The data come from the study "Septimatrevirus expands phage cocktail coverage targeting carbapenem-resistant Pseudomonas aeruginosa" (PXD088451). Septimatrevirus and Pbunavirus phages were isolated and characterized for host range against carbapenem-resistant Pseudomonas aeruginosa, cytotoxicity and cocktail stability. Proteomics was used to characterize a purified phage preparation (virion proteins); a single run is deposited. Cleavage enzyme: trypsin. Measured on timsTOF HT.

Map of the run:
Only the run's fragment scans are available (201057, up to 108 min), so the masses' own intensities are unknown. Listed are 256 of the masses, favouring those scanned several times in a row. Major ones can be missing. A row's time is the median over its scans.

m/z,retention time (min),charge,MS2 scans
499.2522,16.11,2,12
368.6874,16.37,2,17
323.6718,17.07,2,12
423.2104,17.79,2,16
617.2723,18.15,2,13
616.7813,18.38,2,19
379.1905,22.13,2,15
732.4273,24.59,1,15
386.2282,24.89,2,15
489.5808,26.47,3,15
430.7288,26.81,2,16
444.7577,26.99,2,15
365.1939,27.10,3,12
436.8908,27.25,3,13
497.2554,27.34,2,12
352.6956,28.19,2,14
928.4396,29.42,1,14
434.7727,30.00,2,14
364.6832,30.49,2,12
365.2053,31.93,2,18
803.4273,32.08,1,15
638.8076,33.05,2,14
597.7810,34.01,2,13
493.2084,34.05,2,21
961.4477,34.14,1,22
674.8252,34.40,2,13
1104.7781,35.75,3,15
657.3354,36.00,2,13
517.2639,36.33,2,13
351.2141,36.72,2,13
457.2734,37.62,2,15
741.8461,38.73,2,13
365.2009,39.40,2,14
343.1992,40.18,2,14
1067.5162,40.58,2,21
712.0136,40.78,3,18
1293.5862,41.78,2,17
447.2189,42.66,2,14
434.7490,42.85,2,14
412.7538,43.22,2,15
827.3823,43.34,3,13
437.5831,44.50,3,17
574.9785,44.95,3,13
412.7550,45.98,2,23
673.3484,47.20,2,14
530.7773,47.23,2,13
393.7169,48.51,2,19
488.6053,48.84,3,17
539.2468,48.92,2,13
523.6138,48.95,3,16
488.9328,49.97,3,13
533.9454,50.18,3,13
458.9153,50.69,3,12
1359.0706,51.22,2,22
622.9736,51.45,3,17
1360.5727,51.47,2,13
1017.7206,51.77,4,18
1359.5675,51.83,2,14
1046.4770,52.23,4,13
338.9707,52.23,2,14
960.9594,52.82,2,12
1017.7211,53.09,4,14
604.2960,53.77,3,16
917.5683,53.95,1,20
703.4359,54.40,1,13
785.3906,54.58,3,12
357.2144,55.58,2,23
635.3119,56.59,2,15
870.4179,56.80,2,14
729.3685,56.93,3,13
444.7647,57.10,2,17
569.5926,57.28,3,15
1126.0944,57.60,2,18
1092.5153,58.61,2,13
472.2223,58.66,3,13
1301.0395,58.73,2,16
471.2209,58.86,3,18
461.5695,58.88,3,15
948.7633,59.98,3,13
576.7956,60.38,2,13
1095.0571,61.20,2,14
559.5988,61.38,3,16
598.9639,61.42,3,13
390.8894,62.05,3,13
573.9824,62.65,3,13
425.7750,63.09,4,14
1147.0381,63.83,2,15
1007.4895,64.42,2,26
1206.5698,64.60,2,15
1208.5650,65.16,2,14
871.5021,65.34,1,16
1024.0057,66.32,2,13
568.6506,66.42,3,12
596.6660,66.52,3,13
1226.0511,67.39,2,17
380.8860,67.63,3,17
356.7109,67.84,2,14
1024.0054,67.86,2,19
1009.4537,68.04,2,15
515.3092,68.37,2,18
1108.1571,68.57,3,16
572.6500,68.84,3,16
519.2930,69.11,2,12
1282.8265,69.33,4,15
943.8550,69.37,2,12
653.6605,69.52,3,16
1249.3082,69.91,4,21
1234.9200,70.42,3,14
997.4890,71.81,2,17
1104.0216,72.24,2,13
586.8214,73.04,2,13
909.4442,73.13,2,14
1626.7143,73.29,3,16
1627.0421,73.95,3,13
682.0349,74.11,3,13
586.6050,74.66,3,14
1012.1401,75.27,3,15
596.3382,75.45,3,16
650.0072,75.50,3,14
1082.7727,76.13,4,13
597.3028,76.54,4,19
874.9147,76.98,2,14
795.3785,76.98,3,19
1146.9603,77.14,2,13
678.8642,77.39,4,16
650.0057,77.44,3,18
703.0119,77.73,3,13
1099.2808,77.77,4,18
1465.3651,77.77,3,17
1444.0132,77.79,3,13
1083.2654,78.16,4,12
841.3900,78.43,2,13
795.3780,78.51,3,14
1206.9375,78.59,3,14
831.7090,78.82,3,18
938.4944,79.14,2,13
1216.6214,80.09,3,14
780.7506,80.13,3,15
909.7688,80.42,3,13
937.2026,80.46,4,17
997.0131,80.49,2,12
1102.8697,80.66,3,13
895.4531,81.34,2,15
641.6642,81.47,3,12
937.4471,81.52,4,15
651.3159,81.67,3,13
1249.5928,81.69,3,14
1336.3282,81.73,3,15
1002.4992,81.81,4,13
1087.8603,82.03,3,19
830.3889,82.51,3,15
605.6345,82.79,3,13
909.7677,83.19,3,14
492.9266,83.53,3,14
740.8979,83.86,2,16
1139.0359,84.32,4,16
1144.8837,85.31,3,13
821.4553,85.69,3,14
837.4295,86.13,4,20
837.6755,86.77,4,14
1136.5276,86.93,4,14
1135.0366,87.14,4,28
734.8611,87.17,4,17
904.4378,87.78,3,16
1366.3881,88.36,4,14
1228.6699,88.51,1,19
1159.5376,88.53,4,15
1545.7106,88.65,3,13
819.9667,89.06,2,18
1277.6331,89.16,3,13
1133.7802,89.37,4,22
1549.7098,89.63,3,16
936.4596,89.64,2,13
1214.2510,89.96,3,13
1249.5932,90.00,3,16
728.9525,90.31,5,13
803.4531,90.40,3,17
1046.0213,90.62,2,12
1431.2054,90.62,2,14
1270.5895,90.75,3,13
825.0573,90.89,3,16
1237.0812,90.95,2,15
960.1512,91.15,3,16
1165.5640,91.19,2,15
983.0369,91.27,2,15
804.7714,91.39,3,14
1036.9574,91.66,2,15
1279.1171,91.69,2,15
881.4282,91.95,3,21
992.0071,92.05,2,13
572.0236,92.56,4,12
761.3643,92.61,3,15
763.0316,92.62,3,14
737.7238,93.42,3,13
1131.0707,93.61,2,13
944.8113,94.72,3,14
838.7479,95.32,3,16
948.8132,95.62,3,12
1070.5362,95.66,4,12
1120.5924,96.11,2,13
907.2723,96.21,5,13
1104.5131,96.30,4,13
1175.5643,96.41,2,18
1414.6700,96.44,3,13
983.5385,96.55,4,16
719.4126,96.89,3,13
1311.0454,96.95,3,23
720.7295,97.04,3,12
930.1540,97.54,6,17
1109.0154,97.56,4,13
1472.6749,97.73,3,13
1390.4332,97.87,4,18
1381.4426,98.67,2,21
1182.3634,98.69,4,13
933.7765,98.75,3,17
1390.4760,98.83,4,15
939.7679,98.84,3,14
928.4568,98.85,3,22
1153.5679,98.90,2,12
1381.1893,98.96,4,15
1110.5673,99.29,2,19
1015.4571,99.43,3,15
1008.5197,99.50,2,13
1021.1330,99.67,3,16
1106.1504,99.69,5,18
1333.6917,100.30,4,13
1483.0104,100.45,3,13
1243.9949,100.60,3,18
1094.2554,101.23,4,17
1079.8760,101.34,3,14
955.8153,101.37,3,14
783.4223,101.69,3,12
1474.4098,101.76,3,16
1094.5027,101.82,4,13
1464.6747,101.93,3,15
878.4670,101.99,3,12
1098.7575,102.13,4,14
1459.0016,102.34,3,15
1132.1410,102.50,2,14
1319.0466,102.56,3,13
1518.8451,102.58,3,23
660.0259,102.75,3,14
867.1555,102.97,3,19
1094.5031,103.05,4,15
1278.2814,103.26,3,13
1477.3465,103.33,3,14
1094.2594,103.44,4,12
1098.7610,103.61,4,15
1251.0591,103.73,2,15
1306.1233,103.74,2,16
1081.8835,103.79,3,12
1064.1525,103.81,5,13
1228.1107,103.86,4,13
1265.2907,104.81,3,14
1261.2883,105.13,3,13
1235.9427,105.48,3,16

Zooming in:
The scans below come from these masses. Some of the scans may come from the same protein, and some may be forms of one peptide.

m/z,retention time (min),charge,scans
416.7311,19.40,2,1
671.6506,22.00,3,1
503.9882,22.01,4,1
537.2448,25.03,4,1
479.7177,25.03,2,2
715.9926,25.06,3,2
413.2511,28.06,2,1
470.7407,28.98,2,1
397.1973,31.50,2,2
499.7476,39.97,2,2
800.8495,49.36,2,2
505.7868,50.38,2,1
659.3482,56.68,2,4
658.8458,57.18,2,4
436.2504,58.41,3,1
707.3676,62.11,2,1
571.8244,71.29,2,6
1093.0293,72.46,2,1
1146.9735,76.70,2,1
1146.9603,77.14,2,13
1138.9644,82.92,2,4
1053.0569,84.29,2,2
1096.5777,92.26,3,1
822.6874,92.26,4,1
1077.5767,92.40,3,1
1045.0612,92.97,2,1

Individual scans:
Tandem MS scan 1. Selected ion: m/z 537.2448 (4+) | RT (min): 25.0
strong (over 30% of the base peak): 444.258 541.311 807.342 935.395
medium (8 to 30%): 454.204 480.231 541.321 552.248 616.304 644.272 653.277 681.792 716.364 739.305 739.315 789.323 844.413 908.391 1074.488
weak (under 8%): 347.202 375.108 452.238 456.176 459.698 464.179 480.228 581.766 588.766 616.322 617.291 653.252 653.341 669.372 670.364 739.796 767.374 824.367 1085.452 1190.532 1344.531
Marked peaks: 347.202 (y_3 +ATR); 444.258 (y_4 +P); 541.311 (y_5 +P); 669.372 (y_6 +Q); 480.231 (b_4); 807.342 (b_7 +PDD); 935.395 (b_8 +Q); 552.248 (b_10++ +PA); 1190.532 (b_11 +S); 653.277 (b_12++ +D); 681.792 (b_13++ +G); 739.305 (b_14++ +D); 767.374 (y_7-NH3); 789.323 (b_7-H2O); 459.698 (b_8-NH3++); 644.272 (b_12-H2O++); 452.238 (a_4); 456.176 (internal PDDQ)
Possible identities:
* RGEHPDDQPASDGDQPPATR (99%)

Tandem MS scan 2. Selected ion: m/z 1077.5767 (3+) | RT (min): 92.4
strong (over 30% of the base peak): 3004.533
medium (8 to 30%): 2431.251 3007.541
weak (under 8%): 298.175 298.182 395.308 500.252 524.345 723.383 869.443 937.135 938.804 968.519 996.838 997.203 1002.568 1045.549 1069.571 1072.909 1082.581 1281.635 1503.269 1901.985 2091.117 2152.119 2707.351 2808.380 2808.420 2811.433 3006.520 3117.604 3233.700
Marked peaks: 500.252 (y_4); 869.443 (y_8); 968.519 (y_9 +V); 1045.549 (y_19++); 2431.251 (y_23); 2707.351 (y_25 +FE); 2808.420 (y_26 +T); 3004.533 (y_28 +PV); 3117.604 (y_29 +L); 524.345 (b_5); 1901.985 (b_18); 723.383 (y_6-H2O); 298.175 (internal PVT)
Possible identities:
* LLPVTFEGGQVTSTDLKDFTLVAGQLEHSK (90%)

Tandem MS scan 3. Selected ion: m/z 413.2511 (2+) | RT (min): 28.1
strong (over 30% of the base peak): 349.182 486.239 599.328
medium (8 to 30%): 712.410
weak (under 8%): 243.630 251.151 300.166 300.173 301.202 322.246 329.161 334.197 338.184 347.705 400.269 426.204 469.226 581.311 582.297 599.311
Marked peaks: 349.182 (y_3 +SSR); 486.239 (y_4 +H); 599.328 (y_5 +L); 300.166 (y_5++); 712.410 (y_6 +I); 581.311 (y_5-H2O); 582.297 (y_5-NH3); 347.705 (y_6-H2O++); 322.246 (b_3-H2O); 251.151 (internal LH); 338.184 (internal LHS)
Possible identities:
* LILHSSR (90%)

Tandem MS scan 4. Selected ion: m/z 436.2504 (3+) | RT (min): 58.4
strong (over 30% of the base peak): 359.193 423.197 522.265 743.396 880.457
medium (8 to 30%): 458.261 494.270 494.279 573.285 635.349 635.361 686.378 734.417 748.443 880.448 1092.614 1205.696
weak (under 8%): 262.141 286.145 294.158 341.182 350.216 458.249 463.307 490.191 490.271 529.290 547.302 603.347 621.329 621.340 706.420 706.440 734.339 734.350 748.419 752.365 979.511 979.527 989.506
Marked peaks: 262.141 (y_2 +DK); 359.193 (y_3 +P); 458.261 (y_4 +V); 573.285 (y_5 +D); 686.378 (y_6 +L); 743.396 (y_7 +G); 880.448 (y_8 +H); 979.527 (y_9 +V); 490.271 (y_9++); 1092.614 (y_10 +L); 1205.696 (y_11 +L); 603.347 (y_11++); 341.182 (y_3-H2O); 294.158 (internal VHG); 423.197 (internal HGLD); 463.307 (internal LLVH)
Possible identities:
* TLLVHGLDVPDK (99%)

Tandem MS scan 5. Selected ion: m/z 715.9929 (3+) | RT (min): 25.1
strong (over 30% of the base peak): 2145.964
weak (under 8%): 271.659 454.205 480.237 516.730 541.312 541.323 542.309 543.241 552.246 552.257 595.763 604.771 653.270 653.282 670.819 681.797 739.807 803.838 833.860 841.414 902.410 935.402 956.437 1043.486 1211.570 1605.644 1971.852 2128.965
The same neutral mass as scan 1, at another charge and at about the same time. The peaks in common include that scan's b_4, b_8, b_10++, b_12++, b_13++ and y_5.
Marked peaks: 541.312 (y_5); 841.414 (y_8 +GDQ); 956.437 (y_9 +D); 1043.486 (y_10 +S); 1211.570 (y_12 +PA); 833.860 (y_16++); 902.410 (y_17++ +H); 480.237 (b_4); 935.402 (b_8); 516.730 (b_9++ +P); 552.246 (b_10++ +A); 595.763 (b_11++ +S); 653.282 (b_12++ +D); 681.797 (b_13++ +G); 1605.644 (b_15 +DQ); 1971.852 (b_19); 543.241 (b_10-H2O++); 2145.964 (prec)
Possible identities:
* RGEHPDDQPASDGDQPPATR (99%)

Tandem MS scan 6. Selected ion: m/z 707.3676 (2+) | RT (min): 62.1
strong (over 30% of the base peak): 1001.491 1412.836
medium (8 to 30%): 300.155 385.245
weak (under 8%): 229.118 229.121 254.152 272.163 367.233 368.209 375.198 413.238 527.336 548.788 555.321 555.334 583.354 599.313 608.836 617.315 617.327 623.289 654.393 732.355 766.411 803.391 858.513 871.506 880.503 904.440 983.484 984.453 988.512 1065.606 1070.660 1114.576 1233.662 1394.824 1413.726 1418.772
Marked peaks: 375.198 (y_3 +EAR); 617.327 (y_5 +EL); 732.355 (y_6 +D); 803.391 (y_7 +A); 904.440 (y_8 +T); 1001.491 (y_9 +P); 1114.576 (y_10 +L); 229.118 (b_2 +LD); 300.155 (b_3 +A); 413.238 (b_4 +L); 599.313 (y_5-H2O); 983.484 (y_9-H2O); 984.453 (y_9-NH3); 548.788 (y_10-H2O++); 272.163 (a_3); 385.245 (a_4); 1413.726 (prec)
Possible identities:
* LDALPTADELEAR (99%)

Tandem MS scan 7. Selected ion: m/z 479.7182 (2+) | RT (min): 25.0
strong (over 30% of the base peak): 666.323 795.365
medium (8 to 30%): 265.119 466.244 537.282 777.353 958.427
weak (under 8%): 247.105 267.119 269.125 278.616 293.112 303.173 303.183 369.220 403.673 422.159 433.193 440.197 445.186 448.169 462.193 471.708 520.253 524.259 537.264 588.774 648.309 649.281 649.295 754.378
Marked peaks: 303.173 (y_2 +QR); 466.244 (y_3 +Y); 537.282 (y_4 +A); 666.323 (y_5 +E); 795.365 (y_6 +E); 293.112 (b_2 +YE); 422.159 (b_3 +E); 520.253 (y_4-NH3); 648.309 (y_5-H2O); 649.295 (y_5-NH3); 777.353 (y_6-H2O); 265.119 (a_2); 958.427 (prec)
Possible identities:
* YEEAYQR (99%)

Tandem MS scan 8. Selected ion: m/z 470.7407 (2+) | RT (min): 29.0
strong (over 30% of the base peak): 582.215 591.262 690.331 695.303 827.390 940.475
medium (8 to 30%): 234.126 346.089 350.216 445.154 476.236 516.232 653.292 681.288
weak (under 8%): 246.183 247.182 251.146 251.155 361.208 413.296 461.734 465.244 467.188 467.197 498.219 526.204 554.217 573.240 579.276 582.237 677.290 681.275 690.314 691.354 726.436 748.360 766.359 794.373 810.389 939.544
Marked peaks: 246.183 (y_2 +VK); 361.208 (y_3 +D); 476.236 (y_4 +D); 591.262 (y_5 +N(deam)); 690.331 (y_6 +V); 827.390 (y_7 +H); 251.146 (b_2 +IH); 350.216 (b_3 +V); 465.244 (b_4 +N(deam)); 695.303 (b_6 +DD); 794.373 (b_7 +V); 573.240 (y_5-H2O); 677.290 (b_6-H2O); 461.734 (prec-H2O++); 940.475 (prec); 346.089 (internal N(deam)DD); 445.154 (internal VN(deam)DD); 467.188 (internal HVN(deam)D)
Possible identities:
* IHVN(deam)DDVK (99%)

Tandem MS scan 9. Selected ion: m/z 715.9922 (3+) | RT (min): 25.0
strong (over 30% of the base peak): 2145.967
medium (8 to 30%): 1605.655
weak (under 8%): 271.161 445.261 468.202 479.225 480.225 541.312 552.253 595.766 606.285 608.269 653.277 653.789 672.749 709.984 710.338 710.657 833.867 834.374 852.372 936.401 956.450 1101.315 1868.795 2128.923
The same precursor as scan 5 and at about the same time. The peaks in common include that scan's b_4, b_10++, b_11++, b_12++, b_15, y_5, y_9 and y_16++.
Marked peaks: 541.312 (y_5); 271.161 (y_5++); 956.450 (y_9); 606.285 (y_12++ +PAS); 833.867 (y_16++); 480.225 (b_4); 468.202 (b_8++); 552.253 (b_10++ +PA); 595.766 (b_11++ +S); 653.277 (b_12++ +D); 1605.655 (b_15 +GDQ); 709.984 (prec-H2O+++); 2145.967 (prec); 834.374 (y_16++ isotope)
Possible identities:
* RGEHPDDQPASDGDQPPATR (90%)

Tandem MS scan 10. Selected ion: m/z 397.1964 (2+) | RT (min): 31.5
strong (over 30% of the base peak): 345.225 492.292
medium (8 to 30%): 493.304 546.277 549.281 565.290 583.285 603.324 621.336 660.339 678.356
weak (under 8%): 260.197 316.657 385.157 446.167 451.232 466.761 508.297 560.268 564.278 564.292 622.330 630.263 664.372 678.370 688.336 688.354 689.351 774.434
Marked peaks: 345.225 (y_3 +VAR); 492.292 (y_4 +F); 621.336 (y_5 +E); 678.356 (y_6 +G); 603.324 (y_5-H2O); 660.339 (y_6-H2O)
Possible identities:
* DGEFVAR (98%)

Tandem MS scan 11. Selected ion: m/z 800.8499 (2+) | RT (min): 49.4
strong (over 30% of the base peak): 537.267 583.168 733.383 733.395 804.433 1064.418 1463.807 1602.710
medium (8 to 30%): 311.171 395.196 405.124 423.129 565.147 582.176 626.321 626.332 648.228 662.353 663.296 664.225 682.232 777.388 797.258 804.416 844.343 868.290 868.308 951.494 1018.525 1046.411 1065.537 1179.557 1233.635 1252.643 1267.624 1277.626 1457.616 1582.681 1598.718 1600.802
Marked peaks: 423.129 (y_4); 583.168 (y_5 +C(cam)); 682.232 (y_6 +V); 797.258 (y_7 +D); 868.290 (y_8 +A); 1064.418 (y_10 +PV); 311.171 (b_4); 537.267 (b_6 +PE); 733.383 (b_8 +PV); 804.433 (b_9 +A); 1018.525 (b_11 +DV); 405.124 (y_4-H2O); 565.147 (y_5-H2O); 664.225 (y_6-H2O); 1046.411 (y_10-H2O)
Possible identities:
* AAPAPEPVADVC(cam)SDSD (90%)

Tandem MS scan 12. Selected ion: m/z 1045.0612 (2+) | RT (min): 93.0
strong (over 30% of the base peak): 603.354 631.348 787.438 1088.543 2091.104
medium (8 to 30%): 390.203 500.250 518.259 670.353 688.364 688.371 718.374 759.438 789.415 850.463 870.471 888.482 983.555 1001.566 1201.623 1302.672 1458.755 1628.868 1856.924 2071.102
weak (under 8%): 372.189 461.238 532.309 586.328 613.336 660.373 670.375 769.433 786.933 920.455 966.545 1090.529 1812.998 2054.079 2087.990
Marked peaks: 532.309 (y_5); 603.354 (y_6 +A); 718.374 (y_7 +D); 789.415 (y_8 +A); 920.455 (y_9 +M); 1088.543 (y_11 +PA); 1201.623 (y_12 +L); 1302.672 (y_13 +T); 1458.755 (y_15 +GV); 1628.868 (y_17 +GI); 850.463 (y_18++ +A); 1812.998 (y_19 +L); 390.203 (b_3 +EFL); 461.238 (b_4 +A); 518.259 (b_5 +G); 631.348 (b_6 +I); 688.364 (b_7 +G); 787.438 (b_8 +V); 888.482 (b_9 +T); 1001.566 (b_10 +L); 586.328 (y_6-NH3); 372.189 (b_3-H2O); 500.250 (b_5-H2O); 613.336 (b_6-H2O); 670.353 (b_7-H2O); 769.433 (b_8-H2O); 870.471 (b_9-H2O); 983.555 (b_10-H2O); 660.373 (a_7); 759.438 (a_8)
Possible identities:
* EFLAGIGVTLPAMADANTLGK (99%)

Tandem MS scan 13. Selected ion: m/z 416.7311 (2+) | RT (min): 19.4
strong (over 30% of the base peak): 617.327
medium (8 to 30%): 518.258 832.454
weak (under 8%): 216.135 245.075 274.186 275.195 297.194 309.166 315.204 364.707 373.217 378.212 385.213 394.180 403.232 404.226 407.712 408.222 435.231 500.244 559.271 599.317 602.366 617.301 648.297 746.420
Marked peaks: 274.186 (y_2 +VR); 403.232 (y_3 +E); 518.258 (y_4 +D); 617.327 (y_5 +V); 309.166 (y_5++); 373.217 (y_6++ +K); 216.135 (b_2 +SK); 315.204 (b_3 +V); 559.271 (b_5 +DE); 500.244 (y_4-H2O); 599.317 (y_5-H2O); 297.194 (b_3-H2O); 408.222 (prec-NH3++); 832.454 (prec); 245.075 (internal DE)
Possible identities:
* SKVDEVR (99%)

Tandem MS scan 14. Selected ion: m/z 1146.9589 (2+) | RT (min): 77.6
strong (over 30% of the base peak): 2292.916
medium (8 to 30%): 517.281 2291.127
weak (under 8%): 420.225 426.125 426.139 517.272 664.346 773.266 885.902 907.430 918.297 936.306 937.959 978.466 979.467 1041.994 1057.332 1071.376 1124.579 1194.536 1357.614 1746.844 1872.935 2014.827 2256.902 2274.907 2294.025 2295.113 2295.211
Marked peaks: 420.225 (y_3 +WSK); 517.281 (y_4 +P); 664.346 (y_5 +F); 907.430 (y_7 +DQ); 978.466 (y_8 +A); 1194.536 (y_10 +TD); 1357.614 (y_11 +Y); 2014.827 (y_16); 426.139 (b_3 +YDM(ox)); 936.306 (b_7); 918.297 (b_7-H2O); 2292.916 (prec); 979.467 (y_8 isotope)
Possible identities:
* YDM(ox)MTDYYTDADQFPWSK (80%)
* YDMM(ox)TDYYTDADQFPWSK (20%)
The doubt is over which residue is modified.

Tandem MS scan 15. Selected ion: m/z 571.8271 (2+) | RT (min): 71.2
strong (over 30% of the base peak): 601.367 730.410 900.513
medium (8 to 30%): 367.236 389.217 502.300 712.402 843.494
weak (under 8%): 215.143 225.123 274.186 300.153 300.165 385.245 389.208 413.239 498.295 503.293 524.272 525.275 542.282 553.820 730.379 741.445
Marked peaks: 274.186 (y_2 +VR); 389.217 (y_3 +D); 502.300 (y_4 +I); 601.367 (y_5 +V); 730.410 (y_6 +E); 843.494 (y_7 +I); 900.513 (y_8 +G); 300.153 (b_3 +ELG); 413.239 (b_4 +I); 542.282 (b_5 +E); 712.402 (y_6-H2O); 498.295 (y_9-H2O++); 225.123 (b_2-H2O); 524.272 (b_5-H2O); 385.245 (a_4)
Possible identities:
* ELGIEVIDVR (99%)

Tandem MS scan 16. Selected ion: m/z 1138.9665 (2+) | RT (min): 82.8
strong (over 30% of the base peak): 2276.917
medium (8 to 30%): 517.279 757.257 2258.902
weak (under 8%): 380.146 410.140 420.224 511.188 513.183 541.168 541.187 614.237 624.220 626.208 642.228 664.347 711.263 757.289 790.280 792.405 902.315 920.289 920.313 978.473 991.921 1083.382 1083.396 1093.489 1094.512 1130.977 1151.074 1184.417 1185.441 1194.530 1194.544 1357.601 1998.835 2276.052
Marked peaks: 420.224 (y_3 +WSK); 517.279 (y_4 +P); 664.347 (y_5 +F); 792.405 (y_6 +Q); 978.473 (y_8 +AD); 1093.489 (y_9 +D); 1194.544 (y_10 +T); 1357.601 (y_11 +Y); 1998.835 (y_16); 410.140 (b_3 +YDM); 541.187 (b_4 +M); 642.228 (b_5 +T); 757.257 (b_6 +D); 920.313 (b_7 +Y); 1083.382 (b_8 +Y); 1184.417 (b_9 +T); 624.220 (b_5-H2O); 902.315 (b_7-H2O); 513.183 (a_4); 614.237 (a_5); 2276.917 (prec); 380.146 (internal TDY); 511.188 (internal MTDY)
Possible identities:
* YDMMTDYYTDADQFPWSK (99%)

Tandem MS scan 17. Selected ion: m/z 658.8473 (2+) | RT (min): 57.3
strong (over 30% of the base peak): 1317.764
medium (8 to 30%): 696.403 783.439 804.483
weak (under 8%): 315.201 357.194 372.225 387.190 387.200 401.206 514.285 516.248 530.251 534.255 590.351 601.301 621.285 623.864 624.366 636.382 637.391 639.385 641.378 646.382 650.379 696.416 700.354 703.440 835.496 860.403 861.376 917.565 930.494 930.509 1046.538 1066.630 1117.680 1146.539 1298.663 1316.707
Marked peaks: 315.201 (y_3 +APK); 372.225 (y_4 +G); 639.385 (y_7 +PAV); 696.403 (y_8 +G); 783.439 (y_9 +S); 930.509 (y_10 +F); 387.190 (b_4); 534.255 (b_5 +F); 621.285 (b_6 +S); 516.248 (b_5-H2O)
Possible identities:
* GTLDFSGPAVGAPK (90%)

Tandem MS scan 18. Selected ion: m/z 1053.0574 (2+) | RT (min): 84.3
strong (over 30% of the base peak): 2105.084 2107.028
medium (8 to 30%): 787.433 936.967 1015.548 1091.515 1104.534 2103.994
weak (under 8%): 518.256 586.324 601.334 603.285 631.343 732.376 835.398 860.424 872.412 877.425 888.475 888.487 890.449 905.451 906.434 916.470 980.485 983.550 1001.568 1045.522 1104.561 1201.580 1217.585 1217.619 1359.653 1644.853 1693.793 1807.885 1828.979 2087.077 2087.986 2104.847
Relative to scan 12, the neutral mass is about 15.99 Da heavier. Recurring here: that scan's b_5, b_6, b_8, b_9 and b_10. Moved by the same mass: scan 12's y_11 to 1104.534, y_12 to 1217.619, y_17 to 1644.853, y_19 to 1828.979.
Marked peaks: 1104.534 (y_11); 1217.619 (y_12 +L); 1644.853 (y_17); 1828.979 (y_19 +LA); 518.256 (b_5); 631.343 (b_6 +I); 787.433 (b_8 +GV); 888.487 (b_9 +T); 1001.568 (b_10 +L); 586.324 (y_6-NH3); 983.550 (b_10-H2O); 2105.084 (prec)
Possible identities:
* EFLAGIGVTLPAM(ox)ADANTLGK (90%)

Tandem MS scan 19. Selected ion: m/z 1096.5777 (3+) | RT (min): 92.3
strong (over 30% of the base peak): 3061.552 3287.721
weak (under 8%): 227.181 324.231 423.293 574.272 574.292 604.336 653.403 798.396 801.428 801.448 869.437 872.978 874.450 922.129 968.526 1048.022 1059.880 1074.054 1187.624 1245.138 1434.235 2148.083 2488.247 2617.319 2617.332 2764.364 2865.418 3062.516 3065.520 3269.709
Marked peaks: 798.396 (y_7); 869.437 (y_8 +A); 968.526 (y_9 +V); 1074.054 (y_19++); 1187.624 (y_21++ +QV); 2488.247 (y_23 +GG); 2617.319 (y_24 +E); 2764.364 (y_25 +F); 2865.418 (y_26 +T); 3061.552 (y_28 +PV); 324.231 (b_3 +LLP); 423.293 (b_4 +V); 653.403 (b_6-H2O); 3287.721 (prec)
Possible identities:
* LLPVTFEGGQVTSTDLK(cam)DFTLVAGQLEHSK (30%)

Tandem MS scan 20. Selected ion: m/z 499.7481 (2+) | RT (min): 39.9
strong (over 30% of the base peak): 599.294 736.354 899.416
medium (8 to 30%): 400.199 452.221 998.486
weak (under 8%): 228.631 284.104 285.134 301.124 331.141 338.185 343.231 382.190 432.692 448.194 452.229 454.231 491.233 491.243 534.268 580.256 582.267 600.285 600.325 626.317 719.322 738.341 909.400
Marked peaks: 338.185 (y_2 +YR); 452.229 (y_3 +N); 599.294 (y_4 +F); 736.354 (y_5 +H); 899.416 (y_6 +Y); 400.199 (b_3 +VYH); 582.267 (y_4-NH3); 719.322 (y_5-NH3); 382.190 (b_3-H2O); 491.233 (prec-NH3++); 998.486 (prec); 285.134 (internal HF)
Possible identities:
* VYHFNYR (99%)

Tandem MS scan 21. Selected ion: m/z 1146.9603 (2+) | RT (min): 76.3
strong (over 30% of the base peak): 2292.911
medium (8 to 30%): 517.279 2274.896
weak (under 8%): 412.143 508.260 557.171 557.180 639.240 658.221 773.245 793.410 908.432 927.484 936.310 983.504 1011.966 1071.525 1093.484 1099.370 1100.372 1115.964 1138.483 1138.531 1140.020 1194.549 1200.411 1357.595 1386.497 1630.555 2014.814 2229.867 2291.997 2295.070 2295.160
Relative to scan 16, the neutral mass is about 15.99 Da heavier. The peaks in common include scan 16's y_4, y_9, y_10 and y_11. Moved by the same mass: scan 16's b_4 to 557.171, b_5 to 658.221, b_6 to 773.245, b_7 to 936.310, b_8 to 1099.370.
Marked peaks: 517.279 (y_4); 1093.484 (y_9); 1194.549 (y_10 +T); 1357.595 (y_11 +Y); 2014.814 (y_16); 557.171 (b_4); 658.221 (b_5 +T); 773.245 (b_6 +D); 936.310 (b_7 +Y); 1099.370 (b_8 +Y); 1200.411 (b_9 +T); 1386.497 (b_11 +DA); 2292.911 (prec)
Possible identities:
* YDMM(ox)TDYYTDADQFPWSK (60%)
* YDM(ox)MTDYYTDADQFPWSK (40%)
The doubt is over which residue is modified.

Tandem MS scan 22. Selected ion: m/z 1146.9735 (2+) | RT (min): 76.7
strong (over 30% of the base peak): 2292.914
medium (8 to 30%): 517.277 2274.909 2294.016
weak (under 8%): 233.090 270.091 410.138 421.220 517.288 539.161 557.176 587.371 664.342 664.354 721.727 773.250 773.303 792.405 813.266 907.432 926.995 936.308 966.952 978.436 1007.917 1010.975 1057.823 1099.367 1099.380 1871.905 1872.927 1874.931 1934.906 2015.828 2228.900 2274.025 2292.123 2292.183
Compared with scan 16, the neutral mass is about 16.01 Da heavier. The peaks in common include that scan's b_3, y_4, y_5 and y_6. Moved by the same mass: scan 16's b_7 to 936.308, b_8 to 1099.380.
Marked peaks: 517.277 (y_4); 664.342 (y_5 +F); 792.405 (y_6 +Q); 907.432 (y_7 +D); 1007.917 (y_16++); 410.138 (b_3 +YDM); 557.176 (b_4 +M(ox)); 773.250 (b_6 +TD); 936.308 (b_7 +Y); 1099.380 (b_8 +Y); 539.161 (b_4-H2O); 2292.914 (prec)
Possible identities:
* YDMM(ox)TDYYTDADQFPWSK (85%)

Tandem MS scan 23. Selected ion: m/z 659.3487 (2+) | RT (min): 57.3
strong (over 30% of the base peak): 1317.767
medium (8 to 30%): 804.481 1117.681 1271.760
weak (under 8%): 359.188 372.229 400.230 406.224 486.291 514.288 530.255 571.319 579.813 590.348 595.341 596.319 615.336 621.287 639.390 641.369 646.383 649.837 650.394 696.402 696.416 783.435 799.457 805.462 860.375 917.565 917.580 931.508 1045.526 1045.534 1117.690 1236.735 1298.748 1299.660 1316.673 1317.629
Marked peaks: 372.229 (y_4); 639.390 (y_7 +PAV); 696.402 (y_8 +G); 783.435 (y_9 +S); 1045.534 (y_11 +DF); 579.813 (y_12++ +L); 621.287 (b_6); 649.837 (prec-H2O++)
Possible identities:
* GTLDFSGPAVGAPK selected as M+1 (85%)

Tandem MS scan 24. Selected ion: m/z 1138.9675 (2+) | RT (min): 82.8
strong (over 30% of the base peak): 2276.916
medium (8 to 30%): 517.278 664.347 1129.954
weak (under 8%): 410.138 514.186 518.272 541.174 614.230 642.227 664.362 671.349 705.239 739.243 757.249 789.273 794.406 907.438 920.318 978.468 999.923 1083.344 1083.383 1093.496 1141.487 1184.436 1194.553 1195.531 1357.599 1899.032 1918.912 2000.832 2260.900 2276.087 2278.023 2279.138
The same precursor as scan 16 and at about the same time. The peaks in common include scan 16's b_8, b_9, y_4, y_5, y_8, y_9, y_10 and y_11.
Marked peaks: 517.278 (y_4); 664.347 (y_5 +F); 907.438 (y_7 +DQ); 978.468 (y_8 +A); 1093.496 (y_9 +D); 1194.553 (y_10 +T); 1357.599 (y_11 +Y); 999.923 (y_16++); 410.138 (b_3 +YDM); 541.174 (b_4 +M); 642.227 (b_5 +T); 757.249 (b_6 +D); 920.318 (b_7 +Y); 1083.383 (b_8 +Y); 1184.436 (b_9 +T); 739.243 (b_6-H2O); 614.230 (a_5); 1129.954 (prec-H2O++); 2276.916 (prec)
Possible identities:
* YDMMTDYYTDADQFPWSK (99%)

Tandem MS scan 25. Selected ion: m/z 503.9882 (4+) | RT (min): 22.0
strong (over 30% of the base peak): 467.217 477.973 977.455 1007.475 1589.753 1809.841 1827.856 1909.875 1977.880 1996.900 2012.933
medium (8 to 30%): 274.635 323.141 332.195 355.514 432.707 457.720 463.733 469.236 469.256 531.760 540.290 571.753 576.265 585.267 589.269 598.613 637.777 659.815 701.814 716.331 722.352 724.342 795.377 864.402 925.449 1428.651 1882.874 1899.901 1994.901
Marked peaks: 332.195 (y_3 +QGK); 469.256 (y_4 +H); 540.290 (y_5 +A); 925.449 (y_9); 531.760 (y_10++ +H); 659.815 (y_13++ +AAN); 724.342 (y_14++ +E); 1589.753 (y_16 +AA); 795.377 (y_16++); 576.265 (y_17+++ +H); 1827.856 (y_18 +T); 457.720 (y_18++++); 637.777 (b_13++); 701.814 (b_14++ +Q); 722.352 (y_7-NH3); 1809.841 (y_18-H2O); 274.635 (b_6-H2O++); 467.217 (b_10-H2O++); 571.753 (b_12-NH3++); 2012.933 (prec)
Possible identities:
* NATHAAEAANHADQAAHQGK (99%)

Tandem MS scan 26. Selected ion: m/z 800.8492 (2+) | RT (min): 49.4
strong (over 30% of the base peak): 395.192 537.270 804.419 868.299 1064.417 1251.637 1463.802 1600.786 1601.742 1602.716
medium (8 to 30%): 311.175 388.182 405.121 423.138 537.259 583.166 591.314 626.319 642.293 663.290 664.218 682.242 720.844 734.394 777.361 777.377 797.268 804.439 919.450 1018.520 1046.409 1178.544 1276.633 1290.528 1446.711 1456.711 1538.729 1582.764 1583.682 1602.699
The same precursor as scan 11 and at about the same time. Shared peaks include that scan's b_9, b_11, y_4, y_5, y_6, y_7, y_8 and y_10.
Marked peaks: 423.138 (y_4); 583.166 (y_5 +C(cam)); 682.242 (y_6 +V); 797.268 (y_7 +D); 868.299 (y_8 +A); 1064.417 (y_10 +PV); 1290.528 (y_12 +PE); 311.175 (b_4); 537.270 (b_6 +PE); 804.419 (b_9 +PVA); 919.450 (b_10 +D); 1018.520 (b_11 +V); 1178.544 (b_12 +C(cam)); 405.121 (y_4-H2O); 664.218 (y_6-H2O); 1046.409 (y_10-H2O); 395.192 (internal PAPE); 591.314 (internal PAPEPV); 642.293 (internal PVADVC(cam))
Possible identities:
* AAPAPEPVADVC(cam)SDSD (90%)

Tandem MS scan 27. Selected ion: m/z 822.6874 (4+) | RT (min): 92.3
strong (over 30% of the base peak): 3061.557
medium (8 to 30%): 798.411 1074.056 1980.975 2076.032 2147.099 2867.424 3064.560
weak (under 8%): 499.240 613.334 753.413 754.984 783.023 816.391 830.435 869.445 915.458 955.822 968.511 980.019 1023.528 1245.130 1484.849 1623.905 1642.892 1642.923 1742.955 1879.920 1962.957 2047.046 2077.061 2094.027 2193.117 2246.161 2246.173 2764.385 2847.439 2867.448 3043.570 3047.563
Marked peaks: 613.334 (y_5); 798.411 (y_7 +GQ); 869.445 (y_8 +A); 968.511 (y_9 +V); 1742.955 (y_15); 1023.528 (y_18++ +STD); 2147.099 (y_19 +T); 1074.056 (y_19++); 2246.161 (y_20 +V); 2764.385 (y_25); 955.822 (y_26+++ +T); 3061.557 (y_28 +PV); 980.019 (b_18++); 2847.439 (y_26-H2O); 3043.570 (y_28-H2O)
Possible identities:
* LLPVTFEGGQVTSTDLK(cam)DFTLVAGQLEHSK (30%)

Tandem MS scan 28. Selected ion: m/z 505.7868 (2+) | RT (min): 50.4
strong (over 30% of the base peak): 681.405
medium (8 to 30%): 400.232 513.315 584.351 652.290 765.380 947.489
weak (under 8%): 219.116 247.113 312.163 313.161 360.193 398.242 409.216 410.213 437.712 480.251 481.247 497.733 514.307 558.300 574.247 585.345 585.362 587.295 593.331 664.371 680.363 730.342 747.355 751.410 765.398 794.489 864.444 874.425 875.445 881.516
Marked peaks: 400.232 (y_3 +PQR); 513.315 (y_4 +L); 584.351 (y_5 +A); 681.405 (y_6 +P); 794.489 (y_7 +L); 881.516 (y_8 +S); 593.331 (b_6-H2O)
Possible identities:
* ESLPALPQR (99%)

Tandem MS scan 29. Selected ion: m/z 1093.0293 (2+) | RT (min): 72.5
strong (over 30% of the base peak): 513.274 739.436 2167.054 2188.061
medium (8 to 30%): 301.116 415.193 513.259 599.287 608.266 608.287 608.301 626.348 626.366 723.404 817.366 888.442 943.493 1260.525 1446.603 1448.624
Marked peaks: 608.287 (y_5); 1446.603 (y_14); 301.116 (b_3 +NAD); 513.274 (b_5 +LV); 626.348 (b_6 +L); 739.436 (b_7 +I)
Possible identities:
* NADLVLIMGGNAAEAHPC(cam)GFK (90%)

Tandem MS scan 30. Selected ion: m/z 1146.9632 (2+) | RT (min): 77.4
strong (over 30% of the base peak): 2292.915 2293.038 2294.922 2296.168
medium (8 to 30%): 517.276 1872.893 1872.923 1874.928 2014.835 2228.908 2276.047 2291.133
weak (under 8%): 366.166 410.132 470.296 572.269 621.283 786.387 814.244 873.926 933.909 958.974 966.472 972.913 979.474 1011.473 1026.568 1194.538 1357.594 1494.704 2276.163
Compared with scan 24, this peptide measures about 15.99 Da heavier. The peaks in common include that scan's b_3, y_4, y_10 and y_11.
Marked peaks: 517.276 (y_4); 1194.538 (y_10); 1357.594 (y_11 +Y); 2014.835 (y_16); 410.132 (b_3 +YDM); 2292.915 (prec)
Possible identities:
* YDMM(ox)TDYYTDADQFPWSK (65%)
* YDM(ox)MTDYYTDADQFPWSK (20%)
The doubt is over which residue is modified.

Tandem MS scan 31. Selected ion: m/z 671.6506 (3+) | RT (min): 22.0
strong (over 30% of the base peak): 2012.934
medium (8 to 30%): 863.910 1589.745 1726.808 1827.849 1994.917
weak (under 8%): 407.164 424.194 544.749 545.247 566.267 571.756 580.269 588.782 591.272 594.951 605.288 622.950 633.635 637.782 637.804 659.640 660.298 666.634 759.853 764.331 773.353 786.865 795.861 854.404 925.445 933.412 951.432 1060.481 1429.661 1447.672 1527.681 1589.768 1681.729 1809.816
Same neutral mass as scan 25, at another charge and at about the same time. The peaks in common include scan 25's b_13++, y_9, y_16 and y_18.
Marked peaks: 854.404 (y_8); 925.445 (y_9 +A); 588.782 (y_11++ +NH); 1447.672 (y_14 +EAA); 759.853 (y_15++ +A); 1589.745 (y_16 +A); 1726.808 (y_17 +H); 863.910 (y_17++); 1827.849 (y_18 +T); 633.635 (y_19+++ +A); 424.194 (b_4); 566.267 (b_6 +AA); 951.432 (b_10); 544.749 (b_11++ +H); 580.269 (b_12++ +A); 637.782 (b_13++ +D); 1681.729 (b_17); 1809.816 (b_18 +Q); 1429.661 (y_14-H2O); 786.865 (y_16-NH3++); 407.164 (b_4-NH3); 933.412 (b_10-H2O); 571.756 (b_12-NH3++); 1527.681 (b_16-NH3); 764.331 (b_16-NH3++); 2012.934 (prec)
Possible identities:
* NATHAAEAANHADQAAHQGK (99%)

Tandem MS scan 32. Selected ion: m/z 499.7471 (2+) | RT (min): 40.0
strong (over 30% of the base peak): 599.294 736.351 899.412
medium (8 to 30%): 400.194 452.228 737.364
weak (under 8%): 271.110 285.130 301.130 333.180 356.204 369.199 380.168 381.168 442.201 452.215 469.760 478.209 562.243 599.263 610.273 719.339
The same precursor as scan 20 and at about the same time. The peaks in common include that scan's b_3, y_3, y_4, y_5 and y_6.
Marked peaks: 452.228 (y_3 +NYR); 599.294 (y_4 +F); 736.351 (y_5 +H); 899.412 (y_6 +Y); 400.194 (b_3 +VYH); 719.339 (y_5-NH3); 301.130 (internal YH); 562.243 (internal YHFN)
Possible identities:
* VYHFNYR (95%)

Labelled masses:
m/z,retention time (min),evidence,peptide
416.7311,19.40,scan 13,SKVDEVR
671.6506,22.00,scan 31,NATHAAEAANHADQAAHQGK
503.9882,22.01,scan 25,NATHAAEAANHADQAAHQGK
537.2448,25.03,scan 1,RGEHPDDQPASDGDQPPATR
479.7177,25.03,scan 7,YEEAYQR
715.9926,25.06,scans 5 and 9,RGEHPDDQPASDGDQPPATR
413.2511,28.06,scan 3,LILHSSR
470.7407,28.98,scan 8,IHVN(deam)DDVK
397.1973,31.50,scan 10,DGEFVAR
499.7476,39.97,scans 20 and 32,VYHFNYR
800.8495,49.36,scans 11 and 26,AAPAPEPVADVC(cam)SDSD
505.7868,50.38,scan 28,ESLPALPQR
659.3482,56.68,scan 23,GTLDFSGPAVGAPK selected as M+1
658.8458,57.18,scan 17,GTLDFSGPAVGAPK
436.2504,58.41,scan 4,TLLVHGLDVPDK
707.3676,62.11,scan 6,LDALPTADELEAR
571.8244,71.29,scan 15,ELGIEVIDVR
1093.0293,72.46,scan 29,NADLVLIMGGNAAEAHPC(cam)GFK
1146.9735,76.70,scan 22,YDMM(ox)TDYYTDADQFPWSK
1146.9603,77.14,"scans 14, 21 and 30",YDM(ox)MTDYYTDADQFPWSK (site uncertain)
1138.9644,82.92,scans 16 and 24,YDMMTDYYTDADQFPWSK
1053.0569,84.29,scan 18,EFLAGIGVTLPAM(ox)ADANTLGK
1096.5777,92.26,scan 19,LLPVTFEGGQVTSTDLK(cam)DFTLVAGQLEHSK (only a guess)
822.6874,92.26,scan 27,LLPVTFEGGQVTSTDLK(cam)DFTLVAGQLEHSK (only a guess)
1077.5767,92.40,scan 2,LLPVTFEGGQVTSTDLKDFTLVAGQLEHSK
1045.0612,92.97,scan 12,EFLAGIGVTLPAMADANTLGK